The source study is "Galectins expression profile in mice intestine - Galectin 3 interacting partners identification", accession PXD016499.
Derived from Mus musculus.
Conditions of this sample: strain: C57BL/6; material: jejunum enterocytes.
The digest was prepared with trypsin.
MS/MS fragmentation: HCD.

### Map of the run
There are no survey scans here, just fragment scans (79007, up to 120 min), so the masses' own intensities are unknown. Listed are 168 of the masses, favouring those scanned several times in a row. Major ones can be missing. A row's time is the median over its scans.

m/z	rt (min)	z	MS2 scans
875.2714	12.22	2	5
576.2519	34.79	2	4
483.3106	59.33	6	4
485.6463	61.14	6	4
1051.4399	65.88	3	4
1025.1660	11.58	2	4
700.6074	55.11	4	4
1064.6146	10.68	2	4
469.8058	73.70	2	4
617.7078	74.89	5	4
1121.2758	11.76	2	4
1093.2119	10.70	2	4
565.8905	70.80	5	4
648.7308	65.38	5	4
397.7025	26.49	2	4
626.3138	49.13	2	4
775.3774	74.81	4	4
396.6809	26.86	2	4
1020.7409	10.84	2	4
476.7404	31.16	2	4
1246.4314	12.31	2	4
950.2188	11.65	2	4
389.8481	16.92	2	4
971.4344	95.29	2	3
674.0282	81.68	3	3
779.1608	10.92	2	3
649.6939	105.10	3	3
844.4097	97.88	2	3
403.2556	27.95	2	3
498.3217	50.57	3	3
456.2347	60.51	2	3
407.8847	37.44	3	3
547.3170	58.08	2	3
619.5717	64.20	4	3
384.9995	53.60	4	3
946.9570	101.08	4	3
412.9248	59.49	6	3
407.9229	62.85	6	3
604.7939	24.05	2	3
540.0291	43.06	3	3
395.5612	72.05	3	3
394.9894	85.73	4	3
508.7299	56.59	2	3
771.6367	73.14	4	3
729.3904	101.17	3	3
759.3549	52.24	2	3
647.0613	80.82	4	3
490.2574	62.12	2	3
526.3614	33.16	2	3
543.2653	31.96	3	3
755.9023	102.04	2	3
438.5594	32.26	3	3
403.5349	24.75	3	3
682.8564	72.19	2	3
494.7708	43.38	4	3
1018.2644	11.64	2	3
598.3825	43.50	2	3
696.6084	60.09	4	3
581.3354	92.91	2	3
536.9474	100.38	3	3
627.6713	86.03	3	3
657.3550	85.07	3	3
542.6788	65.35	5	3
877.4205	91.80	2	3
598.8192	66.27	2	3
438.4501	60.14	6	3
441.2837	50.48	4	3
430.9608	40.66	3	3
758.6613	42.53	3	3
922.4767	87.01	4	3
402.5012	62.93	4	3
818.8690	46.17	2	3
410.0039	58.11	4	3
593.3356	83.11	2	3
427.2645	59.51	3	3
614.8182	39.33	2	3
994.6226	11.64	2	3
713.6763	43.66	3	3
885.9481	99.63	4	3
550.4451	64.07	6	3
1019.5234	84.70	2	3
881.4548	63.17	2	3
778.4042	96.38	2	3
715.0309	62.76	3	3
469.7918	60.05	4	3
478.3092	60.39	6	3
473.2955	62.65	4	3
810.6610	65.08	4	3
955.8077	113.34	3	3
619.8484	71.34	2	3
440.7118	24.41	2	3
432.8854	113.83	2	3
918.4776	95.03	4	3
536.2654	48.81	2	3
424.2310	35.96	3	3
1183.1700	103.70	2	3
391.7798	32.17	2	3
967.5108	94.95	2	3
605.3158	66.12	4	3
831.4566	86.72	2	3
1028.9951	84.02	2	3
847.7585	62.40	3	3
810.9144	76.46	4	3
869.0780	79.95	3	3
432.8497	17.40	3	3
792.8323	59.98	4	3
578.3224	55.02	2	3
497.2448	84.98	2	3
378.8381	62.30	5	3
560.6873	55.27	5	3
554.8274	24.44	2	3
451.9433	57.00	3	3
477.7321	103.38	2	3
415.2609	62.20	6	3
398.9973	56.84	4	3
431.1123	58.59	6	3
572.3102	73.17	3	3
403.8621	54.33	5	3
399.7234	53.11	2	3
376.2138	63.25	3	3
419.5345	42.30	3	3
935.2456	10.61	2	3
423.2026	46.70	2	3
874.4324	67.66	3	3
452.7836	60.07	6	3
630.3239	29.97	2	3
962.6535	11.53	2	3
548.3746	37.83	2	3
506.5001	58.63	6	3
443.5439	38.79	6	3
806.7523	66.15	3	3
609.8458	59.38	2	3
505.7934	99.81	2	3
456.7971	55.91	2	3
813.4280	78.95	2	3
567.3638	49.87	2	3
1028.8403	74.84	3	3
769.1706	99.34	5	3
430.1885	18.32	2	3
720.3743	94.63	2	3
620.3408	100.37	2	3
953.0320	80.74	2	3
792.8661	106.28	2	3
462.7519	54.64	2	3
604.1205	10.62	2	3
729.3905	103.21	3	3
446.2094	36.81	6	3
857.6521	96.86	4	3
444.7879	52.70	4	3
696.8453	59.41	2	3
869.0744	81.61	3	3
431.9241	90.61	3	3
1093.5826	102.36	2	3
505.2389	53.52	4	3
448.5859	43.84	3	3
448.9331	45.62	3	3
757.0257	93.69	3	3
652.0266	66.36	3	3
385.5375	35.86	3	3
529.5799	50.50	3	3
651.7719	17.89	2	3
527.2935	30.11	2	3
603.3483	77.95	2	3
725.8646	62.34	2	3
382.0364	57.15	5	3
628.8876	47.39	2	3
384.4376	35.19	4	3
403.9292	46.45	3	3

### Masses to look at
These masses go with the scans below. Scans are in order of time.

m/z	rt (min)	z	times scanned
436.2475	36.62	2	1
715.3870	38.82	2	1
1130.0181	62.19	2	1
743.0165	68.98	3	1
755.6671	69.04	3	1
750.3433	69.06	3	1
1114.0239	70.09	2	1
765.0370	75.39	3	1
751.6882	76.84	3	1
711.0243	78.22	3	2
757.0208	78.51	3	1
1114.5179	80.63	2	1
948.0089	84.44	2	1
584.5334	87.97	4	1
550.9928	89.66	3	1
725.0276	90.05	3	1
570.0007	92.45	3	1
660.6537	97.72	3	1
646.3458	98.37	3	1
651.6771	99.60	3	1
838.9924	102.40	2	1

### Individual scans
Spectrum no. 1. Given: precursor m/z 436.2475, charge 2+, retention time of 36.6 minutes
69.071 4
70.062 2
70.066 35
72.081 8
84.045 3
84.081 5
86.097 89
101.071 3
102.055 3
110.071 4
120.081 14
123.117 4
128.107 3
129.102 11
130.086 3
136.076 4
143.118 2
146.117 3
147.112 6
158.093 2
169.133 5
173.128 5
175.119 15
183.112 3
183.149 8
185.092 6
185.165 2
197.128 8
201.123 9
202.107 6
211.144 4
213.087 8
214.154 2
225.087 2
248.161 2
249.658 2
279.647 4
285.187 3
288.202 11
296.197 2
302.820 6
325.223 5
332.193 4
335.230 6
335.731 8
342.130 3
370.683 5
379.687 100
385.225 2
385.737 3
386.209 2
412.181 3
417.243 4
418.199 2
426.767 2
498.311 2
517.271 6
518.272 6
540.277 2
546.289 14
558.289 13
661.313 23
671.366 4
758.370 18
Proposed peptide: ISLPEGQK
Match confidence: 95%
Matched peaks: 147.112: y1, 332.193: y3, 558.289: y5, 279.647: y5²⁺, 671.366: y6, 201.123: b2, 129.102: y1-H2O, 130.086: y1-NH3, 540.277: y5-H2O, 183.112: b2-H2O, 296.197: b3-H2O, 173.128: a2, 412.181: PEGQ internal, 70.066: P immonium, 84.045: E-H2O immonium, 84.081: K-NH3 immonium, 86.097: L/I immonium, 101.071: Q immonium, 102.055: E immonium

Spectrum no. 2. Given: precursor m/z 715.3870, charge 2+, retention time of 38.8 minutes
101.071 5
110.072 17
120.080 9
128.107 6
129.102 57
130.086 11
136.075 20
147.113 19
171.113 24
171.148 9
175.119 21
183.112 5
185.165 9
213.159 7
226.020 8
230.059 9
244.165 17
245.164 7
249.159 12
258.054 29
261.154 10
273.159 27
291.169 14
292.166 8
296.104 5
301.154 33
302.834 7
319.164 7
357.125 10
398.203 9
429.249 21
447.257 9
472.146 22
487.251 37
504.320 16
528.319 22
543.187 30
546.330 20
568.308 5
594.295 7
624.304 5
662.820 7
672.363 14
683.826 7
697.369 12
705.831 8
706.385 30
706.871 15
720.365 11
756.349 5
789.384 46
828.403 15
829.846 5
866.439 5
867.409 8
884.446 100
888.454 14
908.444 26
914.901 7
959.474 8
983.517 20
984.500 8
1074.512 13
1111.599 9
Proposed peptide: (ac)-LYKVPDGKPENK
Match confidence: 70%
Alternatives: another sequence or form (prob. 30%)
Matched peaks: 147.113: y1, 261.154: y2, 487.251: y4, 672.363: y6, 884.446: y8, 983.517: y9, 1111.599: y10, 319.164: b2, 447.257: b3, 546.330: b4, 129.102: y1-H2O, 130.086: y1-NH3, 866.439: y8-H2O, 867.409: y8-NH3, 301.154: b2-H2O, 429.249: b3-H2O, 528.319: b4-H2O, 128.107: a1, 291.169: a2, 706.385: precursor-H2O²⁺, 706.871: precursor-NH3²⁺, 292.166: YK internal, 398.203: PDGK internal, 136.075: Y immonium

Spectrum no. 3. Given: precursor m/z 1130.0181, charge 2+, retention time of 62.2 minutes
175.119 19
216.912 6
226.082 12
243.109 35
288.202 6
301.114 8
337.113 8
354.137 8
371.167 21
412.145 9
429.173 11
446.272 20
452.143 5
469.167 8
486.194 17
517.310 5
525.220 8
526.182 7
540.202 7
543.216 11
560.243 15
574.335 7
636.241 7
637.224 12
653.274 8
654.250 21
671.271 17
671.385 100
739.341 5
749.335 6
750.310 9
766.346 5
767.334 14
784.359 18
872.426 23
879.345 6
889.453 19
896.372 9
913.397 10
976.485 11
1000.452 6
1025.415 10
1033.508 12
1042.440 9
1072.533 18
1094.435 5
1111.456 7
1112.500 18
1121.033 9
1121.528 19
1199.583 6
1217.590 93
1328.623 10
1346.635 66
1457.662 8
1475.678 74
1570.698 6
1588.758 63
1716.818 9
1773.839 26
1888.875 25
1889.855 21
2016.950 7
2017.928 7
Proposed peptide: NQQDGQLEESPGSW(diox)PGAGTIR
Match confidence: 90%
Matched peaks: 175.119: y1, 288.202: y2, 446.272: y4, 517.310: y5, 574.335: y6, 671.385: y7, 889.453: y8, 976.485: y9, 1033.508: y10, 1217.590: y12, 1346.635: y13, 1475.678: y14, 1588.758: y15, 1716.818: y16, 1773.839: y17, 1888.875: y18, 243.109: b2, 371.167: b3, 486.194: b4, 543.216: b5, 671.271: b6, 784.359: b7, 913.397: b8, 1042.440: b9, 872.426: y8-NH3, 1199.583: y12-H2O, 1328.623: y13-H2O, 1457.662: y14-H2O, 1000.452: y19-NH3²⁺, 226.082: b2-NH3, 354.137: b3-NH3, 469.167: b4-NH3, 654.250: b6-NH3, 766.346: b7-H2O, 767.334: b7-NH3, 896.372: b8-NH3, 1025.415: b9-NH3, 1111.456: b10-H2O, 301.114: QDG internal, 429.173: QQDG internal

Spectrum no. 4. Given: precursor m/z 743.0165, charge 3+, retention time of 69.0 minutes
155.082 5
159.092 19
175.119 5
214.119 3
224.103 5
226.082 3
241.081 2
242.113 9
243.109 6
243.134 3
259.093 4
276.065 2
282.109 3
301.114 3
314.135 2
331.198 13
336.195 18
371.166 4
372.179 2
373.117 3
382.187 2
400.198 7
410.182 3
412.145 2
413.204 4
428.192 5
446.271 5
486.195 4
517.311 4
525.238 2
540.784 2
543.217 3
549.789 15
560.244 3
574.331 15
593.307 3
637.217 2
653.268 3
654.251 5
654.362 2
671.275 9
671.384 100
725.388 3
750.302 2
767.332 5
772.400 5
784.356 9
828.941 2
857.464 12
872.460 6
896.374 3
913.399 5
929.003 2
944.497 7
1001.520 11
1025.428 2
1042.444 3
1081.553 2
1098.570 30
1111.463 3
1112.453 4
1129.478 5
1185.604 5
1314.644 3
Against scan 3, the neutral mass is about 31.99 Da lighter. Recurring here: scan 3's b7, b8, b9, y1, y4, y5, y6 and y7. Moved by the same mass: scan 3's y8 to 857.464, y9 to 944.497, y10 to 1001.520, y12 to 1185.604, y13 to 1314.644.
Proposed peptide: NQQDGQLEESPGSWPGAGTIR
Match confidence: 99%
Matched peaks: 175.119: y1, 446.271: y4, 517.311: y5, 574.331: y6, 671.384: y7, 336.195: y7²⁺, 857.464: y8, 944.497: y9, 1001.520: y10, 1098.570: y11, 549.789: y11²⁺, 1185.604: y12, 593.307: y12²⁺, 1314.644: y13, 243.109: b2, 371.166: b3, 486.195: b4, 543.217: b5, 671.275: b6, 784.356: b7, 913.399: b8, 1042.444: b9, 1129.478: b10, 654.362: y7-NH3, 1081.553: y11-NH3, 540.784: y11-H2O²⁺, 226.082: b2-NH3, 653.268: b6-H2O, 654.251: b6-NH3, 767.332: b7-NH3, 896.374: b8-NH3, 1111.463: b10-H2O, 1112.453: b10-NH3, 155.082: PG internal, 224.103: SPG-H2O internal, 241.081: EE-H2O internal, 242.113: SPG internal, 243.134: LE internal, 259.093: EE internal, 301.114: QDG internal, 314.135: ESP internal, 372.179: LEE internal, 428.192: PGSW internal, 159.092: W immonium

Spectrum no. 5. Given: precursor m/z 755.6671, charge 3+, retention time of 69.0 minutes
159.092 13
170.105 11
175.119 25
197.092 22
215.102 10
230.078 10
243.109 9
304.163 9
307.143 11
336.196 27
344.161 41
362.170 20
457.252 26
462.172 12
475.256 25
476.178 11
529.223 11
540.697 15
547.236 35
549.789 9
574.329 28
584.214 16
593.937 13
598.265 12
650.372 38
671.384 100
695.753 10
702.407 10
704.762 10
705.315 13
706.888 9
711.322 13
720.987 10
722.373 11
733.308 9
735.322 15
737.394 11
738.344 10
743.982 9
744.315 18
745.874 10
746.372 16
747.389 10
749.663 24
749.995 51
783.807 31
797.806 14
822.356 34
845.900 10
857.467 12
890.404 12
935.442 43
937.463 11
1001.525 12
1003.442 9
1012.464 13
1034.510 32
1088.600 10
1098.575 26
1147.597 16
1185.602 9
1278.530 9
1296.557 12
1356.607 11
Proposed peptide: NQQDGQLEESPGSWPGAGTIR with a calcium ion in place of two protons (+37.947 Da) (unlocalised)
Match confidence: 40%
Alternatives: another sequence or form (prob. 60%)
Matched peaks: 175.119: y1, 574.329: y6, 671.384: y7, 336.196: y7²⁺, 857.467: y8, 1001.525: y10, 1098.575: y11, 549.789: y11²⁺, 1185.602: y12, 890.404: y17²⁺, 243.109: b2, 1003.442: y19-NH3²⁺, 749.663: precursor-H2O³⁺, 749.995: precursor-NH3³⁺, 159.092: W immonium

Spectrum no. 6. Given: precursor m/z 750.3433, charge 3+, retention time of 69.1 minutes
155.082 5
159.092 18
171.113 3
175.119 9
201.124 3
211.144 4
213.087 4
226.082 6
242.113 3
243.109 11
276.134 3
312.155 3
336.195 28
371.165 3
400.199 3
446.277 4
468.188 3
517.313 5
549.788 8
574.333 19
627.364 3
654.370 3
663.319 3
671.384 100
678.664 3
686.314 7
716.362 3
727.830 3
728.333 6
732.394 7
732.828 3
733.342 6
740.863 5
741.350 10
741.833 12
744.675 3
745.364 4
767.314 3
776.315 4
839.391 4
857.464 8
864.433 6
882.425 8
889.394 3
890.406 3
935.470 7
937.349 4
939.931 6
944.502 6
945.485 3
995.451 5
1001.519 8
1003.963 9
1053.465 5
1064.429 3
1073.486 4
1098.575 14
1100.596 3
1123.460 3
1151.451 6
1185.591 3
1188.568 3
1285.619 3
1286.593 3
Relative to scan 4, this peptide measures about 21.98 Da heavier. The peaks in common include scan 4's y7, y7²⁺, y8, y9, y10, y11, y11²⁺ and y12. Moved by the same mass: scan 4's b9 to 1064.429, b10 to 1151.451.
Proposed peptide: NQQDGQLEESPGSWPGAGTIR with a sodium ion in place of a proton (+21.982 Da) (unlocalised)
Match confidence: 90%
Matched peaks: 175.119: y1, 446.277: y4, 517.313: y5, 574.333: y6, 671.384: y7, 336.195: y7²⁺, 857.464: y8, 944.502: y9, 1001.519: y10, 1098.575: y11, 549.788: y11²⁺, 1185.591: y12, 733.342: y14²⁺, 882.425: y17²⁺, 939.931: y18²⁺, 1003.963: y19²⁺, 243.109: b2, 371.165: b3, 1064.429: b9, 1151.451: b10, 995.451: y19-NH3²⁺, 226.082: b2-NH3, 468.188: b4-H2O, 1123.460: a10, 744.675: precursor-NH3³⁺, 155.082: PG internal, 242.113: SPG internal, 159.092: W immonium

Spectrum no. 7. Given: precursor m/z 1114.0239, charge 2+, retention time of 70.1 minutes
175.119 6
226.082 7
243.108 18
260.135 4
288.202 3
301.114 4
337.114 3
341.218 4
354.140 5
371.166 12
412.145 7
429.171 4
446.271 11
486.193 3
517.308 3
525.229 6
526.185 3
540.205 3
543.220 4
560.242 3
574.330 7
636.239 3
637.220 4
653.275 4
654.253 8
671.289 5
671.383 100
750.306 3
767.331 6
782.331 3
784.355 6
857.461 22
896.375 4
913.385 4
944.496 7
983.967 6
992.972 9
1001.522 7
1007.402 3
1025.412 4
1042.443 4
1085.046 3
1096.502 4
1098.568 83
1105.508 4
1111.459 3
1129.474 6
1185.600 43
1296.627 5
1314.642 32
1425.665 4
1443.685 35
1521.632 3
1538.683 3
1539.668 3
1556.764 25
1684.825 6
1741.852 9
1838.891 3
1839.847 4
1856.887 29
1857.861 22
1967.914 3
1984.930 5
Same neutral mass as scan 4, in a different charge state. Recurring here: scan 4's y6, y7, y8, y9, y10, y11, y12 and y13.
Proposed peptide: NQQDGQLEESPGSWPGAGTIR
Match confidence: 99%
Matched peaks: 175.119: y1, 288.202: y2, 446.271: y4, 517.308: y5, 574.330: y6, 671.383: y7, 857.461: y8, 944.496: y9, 1001.522: y10, 1098.568: y11, 1185.600: y12, 1314.642: y13, 1443.685: y14, 1556.764: y15, 1684.825: y16, 1741.852: y17, 1856.887: y18, 1984.930: y19, 992.972: y19²⁺, 243.108: b2, 371.166: b3, 486.193: b4, 543.220: b5, 784.355: b7, 1042.443: b9, 1129.474: b10, 1296.627: y13-H2O, 1425.665: y14-H2O, 1839.847: y18-NH3, 1967.914: y19-NH3, 983.967: y19-H2O²⁺, 226.082: b2-NH3, 354.140: b3-NH3, 526.185: b5-NH3, 654.253: b6-NH3, 767.331: b7-NH3, 896.375: b8-NH3, 1025.412: b9-NH3, 1111.459: b10-H2O, 1105.508: precursor-NH3²⁺, 301.114: QDG internal, 429.171: QQDG internal

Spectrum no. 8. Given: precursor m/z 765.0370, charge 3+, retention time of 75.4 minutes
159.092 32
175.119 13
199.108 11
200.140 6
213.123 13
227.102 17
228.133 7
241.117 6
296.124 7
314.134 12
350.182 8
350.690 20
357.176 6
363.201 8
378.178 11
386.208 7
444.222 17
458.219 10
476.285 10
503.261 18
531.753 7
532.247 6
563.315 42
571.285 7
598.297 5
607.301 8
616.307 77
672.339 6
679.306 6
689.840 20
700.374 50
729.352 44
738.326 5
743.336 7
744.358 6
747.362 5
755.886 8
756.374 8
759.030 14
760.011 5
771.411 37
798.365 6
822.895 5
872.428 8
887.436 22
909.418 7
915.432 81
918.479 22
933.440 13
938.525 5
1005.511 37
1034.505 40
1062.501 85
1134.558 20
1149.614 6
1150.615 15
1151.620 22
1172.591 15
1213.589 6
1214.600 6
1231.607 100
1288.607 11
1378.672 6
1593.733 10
Proposed peptide: LRDGETGWFPESFAHSITSR
Match confidence: 99%
Matched peaks: 175.119: y1, 363.201: y3, 476.285: y4, 563.315: y5, 700.374: y6, 350.690: y6²⁺, 771.411: y7, 386.208: y7²⁺, 918.479: y8, 1005.511: y9, 503.261: y9²⁺, 1134.558: y10, 1231.607: y11, 616.307: y11²⁺, 1378.672: y12, 689.840: y12²⁺, 571.285: b5, 729.352: b7, 915.432: b8, 458.219: b8²⁺, 1062.501: b9, 531.753: b9²⁺, 1288.607: b11, 1593.733: b14, 909.418: b16²⁺, 1213.589: y11-H2O, 607.301: y11-H2O²⁺, 679.306: b12-H2O²⁺, 887.436: a8, 1034.505: a9, 759.030: precursor-H2O³⁺, 199.108: PE-CO internal, 227.102: PE internal, 296.124: PES-H2O internal, 314.134: PES internal, 159.092: W immonium, 1214.600: y11-H2O isotope

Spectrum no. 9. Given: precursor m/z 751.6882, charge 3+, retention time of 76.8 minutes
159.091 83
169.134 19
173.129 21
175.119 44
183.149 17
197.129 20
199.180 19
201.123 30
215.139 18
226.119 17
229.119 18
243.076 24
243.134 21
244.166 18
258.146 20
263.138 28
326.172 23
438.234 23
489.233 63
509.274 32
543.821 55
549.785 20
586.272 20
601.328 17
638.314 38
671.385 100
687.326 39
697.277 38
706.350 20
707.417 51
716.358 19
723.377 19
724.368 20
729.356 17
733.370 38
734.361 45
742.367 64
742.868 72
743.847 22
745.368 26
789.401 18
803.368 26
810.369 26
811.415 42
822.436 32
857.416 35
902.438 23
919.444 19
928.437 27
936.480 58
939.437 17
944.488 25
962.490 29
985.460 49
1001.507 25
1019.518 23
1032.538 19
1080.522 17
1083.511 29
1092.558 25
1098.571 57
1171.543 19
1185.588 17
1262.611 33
Proposed peptide: (+26)-NQQDGQLEESPGSWPGAGTIR
Match confidence: 30%
Alternatives: another sequence or form (prob. 70%)
Matched peaks: 175.119: y1, 671.385: y7, 944.488: y9, 1001.507: y10, 1098.571: y11, 549.785: y11²⁺, 1185.588: y12, 697.277: b6, 810.369: b7, 226.119: PGA internal, 159.091: W immonium

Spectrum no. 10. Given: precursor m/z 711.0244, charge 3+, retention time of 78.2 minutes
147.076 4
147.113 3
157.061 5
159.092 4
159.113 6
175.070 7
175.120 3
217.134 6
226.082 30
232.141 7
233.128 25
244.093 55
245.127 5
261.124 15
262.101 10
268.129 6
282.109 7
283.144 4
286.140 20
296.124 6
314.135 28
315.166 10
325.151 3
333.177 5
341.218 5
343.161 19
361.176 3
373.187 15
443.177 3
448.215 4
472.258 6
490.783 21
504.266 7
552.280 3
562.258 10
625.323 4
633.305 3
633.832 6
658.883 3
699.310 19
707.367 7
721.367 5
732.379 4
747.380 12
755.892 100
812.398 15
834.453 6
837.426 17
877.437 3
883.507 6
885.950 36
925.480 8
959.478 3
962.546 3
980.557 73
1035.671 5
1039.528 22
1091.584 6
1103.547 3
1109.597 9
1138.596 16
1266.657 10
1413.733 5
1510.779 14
Proposed peptide: SSSVPYPFQVNLLHNSEGR
Match confidence: 99%
Matched peaks: 175.120: y1, 232.141: y2, 448.215: y4, 562.258: y5, 699.310: y6, 812.398: y7, 925.480: y8, 1039.528: y9, 1138.596: y10, 1266.657: y11, 633.832: y11²⁺, 1413.733: y12, 707.367: y12²⁺, 1510.779: y13, 755.892: y13²⁺, 837.426: y14²⁺, 175.070: b2, 262.101: b3, 361.176: b4, 885.950: b16²⁺, 625.323: y11-NH3²⁺, 747.380: y13-NH3²⁺, 157.061: b2-H2O, 244.093: b3-H2O, 343.161: b4-H2O, 877.437: b16-NH3²⁺, 147.076: a2, 333.177: a4, 217.134: PF-CO internal, 233.128: PY-CO internal, 245.127: PF internal, 261.124: PY internal, 341.218: NLL internal, 373.187: PFQ internal, 472.258: PFQV internal, 633.305: PYPFQ internal

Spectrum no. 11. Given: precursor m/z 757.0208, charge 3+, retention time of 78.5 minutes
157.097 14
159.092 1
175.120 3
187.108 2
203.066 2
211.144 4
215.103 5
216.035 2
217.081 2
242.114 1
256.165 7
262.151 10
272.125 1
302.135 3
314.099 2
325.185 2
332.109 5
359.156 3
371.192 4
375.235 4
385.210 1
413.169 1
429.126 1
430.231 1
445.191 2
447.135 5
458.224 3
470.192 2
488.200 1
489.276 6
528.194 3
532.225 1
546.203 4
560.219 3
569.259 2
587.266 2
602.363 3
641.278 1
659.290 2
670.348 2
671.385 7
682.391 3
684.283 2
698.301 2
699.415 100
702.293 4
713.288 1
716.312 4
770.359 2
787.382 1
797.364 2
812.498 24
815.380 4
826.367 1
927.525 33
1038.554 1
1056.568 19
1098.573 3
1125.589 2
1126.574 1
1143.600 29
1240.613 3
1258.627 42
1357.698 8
Proposed peptide: (ac)-NQQDGQLEESPGSWPGAGTIR
Match confidence: 35%
Alternatives: another sequence or form (prob. 65%)
Matched peaks: 175.120: y1, 671.385: y7, 1098.573: y11, 713.288: b6, 826.367: b7, 159.092: W immonium

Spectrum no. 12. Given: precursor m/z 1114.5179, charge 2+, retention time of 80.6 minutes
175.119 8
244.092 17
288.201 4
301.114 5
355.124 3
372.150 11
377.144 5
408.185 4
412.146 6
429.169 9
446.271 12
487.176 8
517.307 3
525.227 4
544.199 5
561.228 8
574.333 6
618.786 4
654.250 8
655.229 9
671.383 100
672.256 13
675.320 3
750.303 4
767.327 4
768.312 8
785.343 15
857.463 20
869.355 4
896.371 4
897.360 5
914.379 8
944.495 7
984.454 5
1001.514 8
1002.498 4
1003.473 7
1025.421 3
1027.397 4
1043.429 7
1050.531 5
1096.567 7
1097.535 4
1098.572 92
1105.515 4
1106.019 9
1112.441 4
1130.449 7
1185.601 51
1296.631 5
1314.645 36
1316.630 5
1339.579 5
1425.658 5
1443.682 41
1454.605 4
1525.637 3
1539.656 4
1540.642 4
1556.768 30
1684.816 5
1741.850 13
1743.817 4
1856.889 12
Compared with scan 7, this peptide measures about 0.99 Da heavier. The peaks in common include scan 7's y11, y12, y13, y14, y15, y16, y17 and y18. Shifted by that mass: scan 7's b2 to 244.092, b3 to 372.150, b4 to 487.176, b5 to 544.199, b7 to 785.343.
Proposed peptide: N(deam)QQDGQLEESPGSWPGAGTIR
Match confidence: 85%
Alternatives: NQ(deam)QDGQLEESPGSWPGAGTIR (prob. 10%)
The doubt is over which residue is modified.
Matched peaks, taking the likeliest candidate: 175.119: y1, 288.201: y2, 446.271: y4, 517.307: y5, 574.333: y6, 671.383: y7, 857.463: y8, 944.495: y9, 1001.514: y10, 1098.572: y11, 1185.601: y12, 1314.645: y13, 1443.682: y14, 1556.768: y15, 1684.816: y16, 1741.850: y17, 1856.889: y18, 244.092: b2, 372.150: b3, 487.176: b4, 544.199: b5, 672.256: b6, 785.343: b7, 914.379: b8, 1043.429: b9, 1130.449: b10, 1296.631: y13-H2O, 1425.658: y14-H2O, 984.454: y19-NH3²⁺, 355.124: b3-NH3, 654.250: b6-H2O, 655.229: b6-NH3, 767.327: b7-H2O, 768.312: b7-NH3, 896.371: b8-H2O, 897.360: b8-NH3, 1025.421: b9-H2O, 1112.441: b10-H2O, 1105.515: precursor-H2O²⁺, 301.114: QDG internal, 429.169: QQDG internal, 1106.019: precursor-H2O²⁺ isotope

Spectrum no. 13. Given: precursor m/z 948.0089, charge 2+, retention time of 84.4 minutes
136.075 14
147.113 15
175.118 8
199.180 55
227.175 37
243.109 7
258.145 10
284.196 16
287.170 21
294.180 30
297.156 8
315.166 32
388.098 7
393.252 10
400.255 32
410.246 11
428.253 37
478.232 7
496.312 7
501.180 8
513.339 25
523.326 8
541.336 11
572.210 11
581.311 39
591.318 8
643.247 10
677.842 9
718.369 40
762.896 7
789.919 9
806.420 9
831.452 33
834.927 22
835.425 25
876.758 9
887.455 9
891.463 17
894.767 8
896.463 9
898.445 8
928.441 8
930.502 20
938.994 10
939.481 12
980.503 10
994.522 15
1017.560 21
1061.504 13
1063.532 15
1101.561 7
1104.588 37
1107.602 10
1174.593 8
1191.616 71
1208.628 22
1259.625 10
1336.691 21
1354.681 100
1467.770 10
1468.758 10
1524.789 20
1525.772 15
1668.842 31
Proposed peptide: ILGSGIYSSSVLHGMVFK
Match confidence: 99%
Matched peaks: 147.113: y1, 294.180: y2, 393.252: y3, 581.311: y5, 718.369: y6, 831.452: y7, 1017.560: y9, 1104.588: y10, 1191.616: y11, 1354.681: y12, 677.842: y12²⁺, 1467.770: y13, 1524.789: y14, 762.896: y14²⁺, 806.420: y15²⁺, 1668.842: y16, 834.927: y16²⁺, 891.463: y17²⁺, 227.175: b2, 284.196: b3, 428.253: b5, 541.336: b6, 1174.593: y11-NH3, 410.246: b5-H2O, 523.326: b6-H2O, 199.180: a2, 400.255: a5, 513.339: a6, 938.994: precursor-H2O²⁺, 939.481: precursor-NH3²⁺, 258.145: LGS internal, 315.166: LGSG internal, 136.075: Y immonium, 835.425: y16²⁺ isotope

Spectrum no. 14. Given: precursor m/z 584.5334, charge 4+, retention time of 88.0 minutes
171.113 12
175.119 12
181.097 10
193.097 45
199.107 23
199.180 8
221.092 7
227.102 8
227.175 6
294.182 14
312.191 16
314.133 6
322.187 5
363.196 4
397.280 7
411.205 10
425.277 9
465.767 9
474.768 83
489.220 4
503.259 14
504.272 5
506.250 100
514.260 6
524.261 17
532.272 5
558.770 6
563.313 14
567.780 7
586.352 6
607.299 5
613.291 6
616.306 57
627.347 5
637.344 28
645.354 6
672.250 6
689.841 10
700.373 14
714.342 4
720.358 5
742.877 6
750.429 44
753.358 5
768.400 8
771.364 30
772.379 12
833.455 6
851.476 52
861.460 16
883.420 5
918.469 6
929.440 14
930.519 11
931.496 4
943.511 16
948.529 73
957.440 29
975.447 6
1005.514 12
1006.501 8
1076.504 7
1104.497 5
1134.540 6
Relative to scan 8, this peptide measures about 42.02 Da heavier. Recurring here: that scan's y5, y6, y8, y9, y9²⁺, y10, y11²⁺ and y12²⁺. Shifted by that mass: that scan's b5 to 613.291, b7 to 771.364, b8 to 957.440, b9 to 1104.497.
Proposed peptide: (ac)-LRDGETGWFPESFAHSITSR
Match confidence: 60%
Alternatives: another sequence or form (prob. 40%)
Matched peaks: 175.119: y1, 363.196: y3, 563.313: y5, 700.373: y6, 918.469: y8, 1005.514: y9, 503.259: y9²⁺, 1134.540: y10, 567.780: y10²⁺, 616.306: y11²⁺, 411.205: y11³⁺, 689.841: y12²⁺, 613.291: b5, 714.342: b6, 771.364: b7, 957.440: b8, 1104.497: b9, 558.770: y10-H2O²⁺, 607.299: y11-H2O²⁺, 753.358: b7-H2O, 929.440: a8, 314.133: PES internal

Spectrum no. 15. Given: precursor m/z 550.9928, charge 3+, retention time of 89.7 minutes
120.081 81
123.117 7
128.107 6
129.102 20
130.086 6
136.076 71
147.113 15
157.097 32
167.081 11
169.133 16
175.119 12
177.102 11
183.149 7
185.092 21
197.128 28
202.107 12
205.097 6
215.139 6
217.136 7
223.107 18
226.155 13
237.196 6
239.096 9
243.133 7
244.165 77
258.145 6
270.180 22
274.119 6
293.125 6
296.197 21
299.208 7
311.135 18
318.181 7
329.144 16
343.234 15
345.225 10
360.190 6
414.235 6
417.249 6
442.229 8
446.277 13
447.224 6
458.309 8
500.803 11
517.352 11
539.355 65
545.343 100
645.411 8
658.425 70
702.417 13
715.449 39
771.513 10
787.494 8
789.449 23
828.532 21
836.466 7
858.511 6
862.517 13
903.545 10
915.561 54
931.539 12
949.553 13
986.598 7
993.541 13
Proposed peptide: KGIFVIGFSYPVVPK
Match confidence: 99%
Matched peaks: 147.113: y1, 244.165: y2, 343.234: y3, 539.355: y5, 270.180: y5²⁺, 702.417: y6, 789.449: y7, 993.541: y9, 299.208: b3, 446.277: b4, 545.343: b5, 658.425: b6, 715.449: b7, 862.517: b8, 949.553: b9, 129.102: y1-H2O, 130.086: y1-NH3, 226.155: y2-H2O, 931.539: b9-H2O, 517.352: a5, 169.133: PV-CO internal, 177.102: GF-CO internal, 197.128: PV internal, 205.097: GF internal, 296.197: PVV internal, 318.181: GIF internal, 360.190: YPV internal, 417.249: GIFV internal, 447.224: SYPV internal, 120.081: F immonium, 136.076: Y immonium

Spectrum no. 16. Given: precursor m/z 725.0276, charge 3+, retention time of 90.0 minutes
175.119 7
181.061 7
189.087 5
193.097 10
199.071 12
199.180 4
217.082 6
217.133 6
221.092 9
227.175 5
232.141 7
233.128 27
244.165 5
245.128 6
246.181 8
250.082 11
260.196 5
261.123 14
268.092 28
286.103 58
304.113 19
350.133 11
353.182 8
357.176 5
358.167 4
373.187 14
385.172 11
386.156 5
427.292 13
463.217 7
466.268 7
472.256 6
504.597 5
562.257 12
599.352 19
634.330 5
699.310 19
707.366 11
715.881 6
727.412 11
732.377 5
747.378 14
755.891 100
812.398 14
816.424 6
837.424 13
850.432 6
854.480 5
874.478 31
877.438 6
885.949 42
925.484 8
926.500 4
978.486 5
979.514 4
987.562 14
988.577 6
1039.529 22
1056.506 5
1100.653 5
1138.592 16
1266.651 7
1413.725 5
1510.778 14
Compared with scan 10, this peptide measures about 42.01 Da heavier. The peaks in common include that scan's y9, y10, y11, y12, y12²⁺, y13, y13²⁺ and y14²⁺. Moved by the same mass: that scan's b2 to 217.082, b3 to 304.113.
Proposed peptide: (ac)-SSSVPYPFQVNLLHNSEGR
Match confidence: 85%
Alternatives: another sequence or form (prob. 15%)
Matched peaks: 175.119: y1, 232.141: y2, 562.257: y5, 699.310: y6, 812.398: y7, 925.484: y8, 1039.529: y9, 1138.592: y10, 1266.651: y11, 1413.725: y12, 707.366: y12²⁺, 1510.778: y13, 755.891: y13²⁺, 837.424: y14²⁺, 885.949: y15²⁺, 217.082: b2, 304.113: b3, 747.378: y13-NH3²⁺, 877.438: y15-NH3²⁺, 199.071: b2-H2O, 286.103: b3-H2O, 385.172: b4-H2O, 189.087: a2, 199.180: LL-CO internal, 217.133: PF-CO internal, 227.175: LL internal, 233.128: PY-CO internal, 245.128: PF internal, 261.123: PY internal, 373.187: PFQ internal, 472.256: PFQV internal

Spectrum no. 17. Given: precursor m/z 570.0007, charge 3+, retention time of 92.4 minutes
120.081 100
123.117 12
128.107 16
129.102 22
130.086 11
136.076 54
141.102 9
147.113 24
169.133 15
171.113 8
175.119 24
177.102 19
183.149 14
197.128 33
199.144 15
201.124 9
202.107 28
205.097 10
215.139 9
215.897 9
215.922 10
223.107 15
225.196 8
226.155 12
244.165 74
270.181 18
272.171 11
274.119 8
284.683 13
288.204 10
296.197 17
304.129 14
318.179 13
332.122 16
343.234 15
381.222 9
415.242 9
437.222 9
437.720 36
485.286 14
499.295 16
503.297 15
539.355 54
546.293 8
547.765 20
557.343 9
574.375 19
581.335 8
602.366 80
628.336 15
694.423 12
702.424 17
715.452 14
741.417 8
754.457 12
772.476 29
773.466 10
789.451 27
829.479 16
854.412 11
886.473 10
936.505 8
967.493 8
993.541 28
Relative to scan 15, the neutral mass is about 57.02 Da heavier. The peaks in common include that scan's y1, y2, y3, y5, y5²⁺, y6, y7 and y9. Shifted by that mass: that scan's b4 to 503.297, b5 to 602.366, b6 to 715.452, b7 to 772.476.
Proposed peptide: (cam)-KGIFVIGFSYPVVPK
Match confidence: 60%
Alternatives: K(cam)GIFVIGFSYPVVPK (prob. 5%); another sequence or form (prob. 35%)
The doubt is over which residue is modified.
Matched peaks, taking the likeliest candidate: 147.113: y1, 244.165: y2, 343.234: y3, 539.355: y5, 270.181: y5²⁺, 702.424: y6, 789.451: y7, 993.541: y9, 503.297: b4, 602.366: b5, 715.452: b6, 772.476: b7, 129.102: y1-H2O, 130.086: y1-NH3, 226.155: y2-H2O, 485.286: b4-H2O, 754.457: b7-H2O, 574.375: a5, 169.133: PV-CO internal, 171.113: GI internal, 177.102: GF-CO internal, 197.128: PV internal, 199.144: VV internal, 205.097: GF internal, 296.197: PVV internal, 318.179: GIF internal, 120.081: F immonium, 136.076: Y immonium

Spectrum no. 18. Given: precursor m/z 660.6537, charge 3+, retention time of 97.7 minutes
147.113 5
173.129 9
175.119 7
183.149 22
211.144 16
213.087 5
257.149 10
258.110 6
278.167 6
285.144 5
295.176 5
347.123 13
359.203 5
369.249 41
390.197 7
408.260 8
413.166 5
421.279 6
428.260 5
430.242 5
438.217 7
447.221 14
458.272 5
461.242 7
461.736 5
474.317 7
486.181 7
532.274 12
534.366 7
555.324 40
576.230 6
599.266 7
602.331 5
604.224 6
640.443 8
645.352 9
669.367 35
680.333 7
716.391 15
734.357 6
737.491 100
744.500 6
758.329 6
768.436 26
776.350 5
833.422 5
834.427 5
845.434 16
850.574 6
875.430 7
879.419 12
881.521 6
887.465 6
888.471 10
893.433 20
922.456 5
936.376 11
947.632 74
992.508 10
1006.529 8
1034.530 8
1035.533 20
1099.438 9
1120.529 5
Proposed peptide: DPAEYSLC(cam)YIVNPVSPR
Match confidence: 99%
Matched peaks: 175.119: y1, 359.203: y3, 458.272: y4, 555.324: y5, 278.167: y5²⁺, 669.367: y6, 768.436: y7, 881.521: y8, 213.087: b2, 413.166: b4, 576.230: b5, 776.350: b7, 936.376: b8, 1099.438: b9, 875.430: y15-H2O²⁺, 758.329: b7-H2O

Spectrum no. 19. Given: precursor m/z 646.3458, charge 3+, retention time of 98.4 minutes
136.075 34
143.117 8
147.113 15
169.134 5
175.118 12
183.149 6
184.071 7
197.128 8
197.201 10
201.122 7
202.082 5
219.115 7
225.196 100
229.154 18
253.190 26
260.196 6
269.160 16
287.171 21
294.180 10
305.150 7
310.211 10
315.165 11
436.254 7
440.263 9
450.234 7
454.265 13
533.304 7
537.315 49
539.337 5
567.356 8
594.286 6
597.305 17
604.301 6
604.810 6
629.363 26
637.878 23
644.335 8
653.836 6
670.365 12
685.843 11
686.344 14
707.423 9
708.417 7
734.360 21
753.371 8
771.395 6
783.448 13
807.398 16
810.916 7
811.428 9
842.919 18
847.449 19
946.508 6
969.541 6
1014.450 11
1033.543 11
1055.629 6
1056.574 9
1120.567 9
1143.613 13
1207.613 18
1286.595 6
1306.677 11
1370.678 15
Proposed peptide: (+26)-ILGSGIYSSSVLHGM(ox)VFK
Match confidence: 85%
Alternatives: another sequence or form (prob. 15%)
Matched peaks: 147.113: y1, 294.180: y2, 197.128: y3²⁺, 597.305: y5, 734.360: y6, 847.449: y7, 946.508: y8, 1033.543: y9, 1120.567: y10, 1207.613: y11, 604.301: y11²⁺, 1370.678: y12, 685.843: y12²⁺, 842.919: y16²⁺, 253.190: b2, 310.211: b3, 454.265: b5, 567.356: b6, 533.304: y5-CH4SO, 670.365: y6-CH4SO, 783.448: y7-CH4SO, 1056.574: y10-CH4SO, 1143.613: y11-CH4SO, 1306.677: y12-CH4SO, 810.916: y16-CH4SO²⁺, 436.254: b5-H2O, 225.196: a2, 184.071: GSG-H2O internal, 202.082: GSG internal, 315.165: LGSG internal, 136.075: Y immonium, 686.344: y12²⁺ isotope

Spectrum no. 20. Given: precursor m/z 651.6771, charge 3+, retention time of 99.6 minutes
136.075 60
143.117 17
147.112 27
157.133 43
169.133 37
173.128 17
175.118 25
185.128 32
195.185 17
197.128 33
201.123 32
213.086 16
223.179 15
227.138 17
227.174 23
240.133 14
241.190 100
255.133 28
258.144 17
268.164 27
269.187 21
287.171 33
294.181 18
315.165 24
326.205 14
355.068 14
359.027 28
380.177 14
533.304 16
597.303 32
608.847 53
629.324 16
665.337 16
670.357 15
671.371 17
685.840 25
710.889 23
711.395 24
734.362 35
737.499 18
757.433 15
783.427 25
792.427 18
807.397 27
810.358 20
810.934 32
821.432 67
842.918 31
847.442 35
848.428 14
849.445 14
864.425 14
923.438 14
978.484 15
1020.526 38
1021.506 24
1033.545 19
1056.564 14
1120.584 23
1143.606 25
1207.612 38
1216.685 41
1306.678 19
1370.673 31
Relative to scan 19, this peptide measures about 15.99 Da heavier. The peaks in common include that scan's y6, y7, y9, y10, y11, y12, y12²⁺ and y16²⁺. Shifted by that mass: that scan's b2 to 269.187, b3 to 326.205.
Proposed peptide: (ac)-ILGSGIYSSSVLHGM(ox)VFK
Match confidence: 75%
Alternatives: another sequence or form (prob. 25%)
Matched peaks: 147.112: y1, 294.181: y2, 197.128: y3²⁺, 597.303: y5, 734.362: y6, 847.442: y7, 1033.545: y9, 1120.584: y10, 1207.612: y11, 1370.673: y12, 685.840: y12²⁺, 842.918: y16²⁺, 269.187: b2, 326.205: b3, 533.304: y5-CH4SO, 1143.606: y11-CH4SO, 1306.678: y12-CH4SO, 241.190: a2, 240.133: LGS-H2O internal, 258.144: LGS internal, 315.165: LGSG internal, 136.075: Y immonium

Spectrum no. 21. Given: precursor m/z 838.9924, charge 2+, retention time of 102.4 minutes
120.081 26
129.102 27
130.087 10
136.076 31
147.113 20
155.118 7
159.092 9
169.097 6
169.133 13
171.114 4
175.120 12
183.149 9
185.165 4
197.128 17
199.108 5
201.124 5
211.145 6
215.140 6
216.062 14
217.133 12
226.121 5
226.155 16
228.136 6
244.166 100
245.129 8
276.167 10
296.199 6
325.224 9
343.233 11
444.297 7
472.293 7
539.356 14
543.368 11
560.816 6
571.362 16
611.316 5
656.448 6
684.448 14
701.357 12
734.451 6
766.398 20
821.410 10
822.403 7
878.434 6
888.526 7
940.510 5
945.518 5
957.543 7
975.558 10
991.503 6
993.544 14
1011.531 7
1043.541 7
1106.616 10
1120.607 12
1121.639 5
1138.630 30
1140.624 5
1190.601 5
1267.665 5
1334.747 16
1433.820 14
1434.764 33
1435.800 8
Proposed peptide: unassigned

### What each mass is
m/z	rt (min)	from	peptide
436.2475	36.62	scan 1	ISLPEGQK
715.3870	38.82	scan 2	(ac)-LYKVPDGKPENK (uncertain)
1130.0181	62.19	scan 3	NQQDGQLEESPGSW(diox)PGAGTIR
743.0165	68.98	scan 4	NQQDGQLEESPGSWPGAGTIR
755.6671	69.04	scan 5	NQQDGQLEESPGSWPGAGTIR with a calcium ion in place of two protons (+37.947 Da) (unlocalised) (only a guess)
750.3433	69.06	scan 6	NQQDGQLEESPGSWPGAGTIR plus a sodium ion in place of a proton (+21.982 Da), site not determined
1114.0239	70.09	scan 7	NQQDGQLEESPGSWPGAGTIR
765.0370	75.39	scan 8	LRDGETGWFPESFAHSITSR
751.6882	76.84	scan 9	(+26)-NQQDGQLEESPGSWPGAGTIR (only a guess)
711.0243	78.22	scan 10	SSSVPYPFQVNLLHNSEGR
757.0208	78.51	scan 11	(ac)-NQQDGQLEESPGSWPGAGTIR (only a guess)
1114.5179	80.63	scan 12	N(deam)QQDGQLEESPGSWPGAGTIR (site uncertain)
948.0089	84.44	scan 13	ILGSGIYSSSVLHGMVFK
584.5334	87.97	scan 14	(ac)-LRDGETGWFPESFAHSITSR (uncertain)
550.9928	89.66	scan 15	KGIFVIGFSYPVVPK
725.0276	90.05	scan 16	(ac)-SSSVPYPFQVNLLHNSEGR
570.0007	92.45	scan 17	(cam)-KGIFVIGFSYPVVPK (uncertain)
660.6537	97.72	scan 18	DPAEYSLC(cam)YIVNPVSPR
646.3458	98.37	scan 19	(+26)-ILGSGIYSSSVLHGM(ox)VFK
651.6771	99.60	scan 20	(ac)-ILGSGIYSSSVLHGM(ox)VFK (uncertain)
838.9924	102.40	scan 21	no label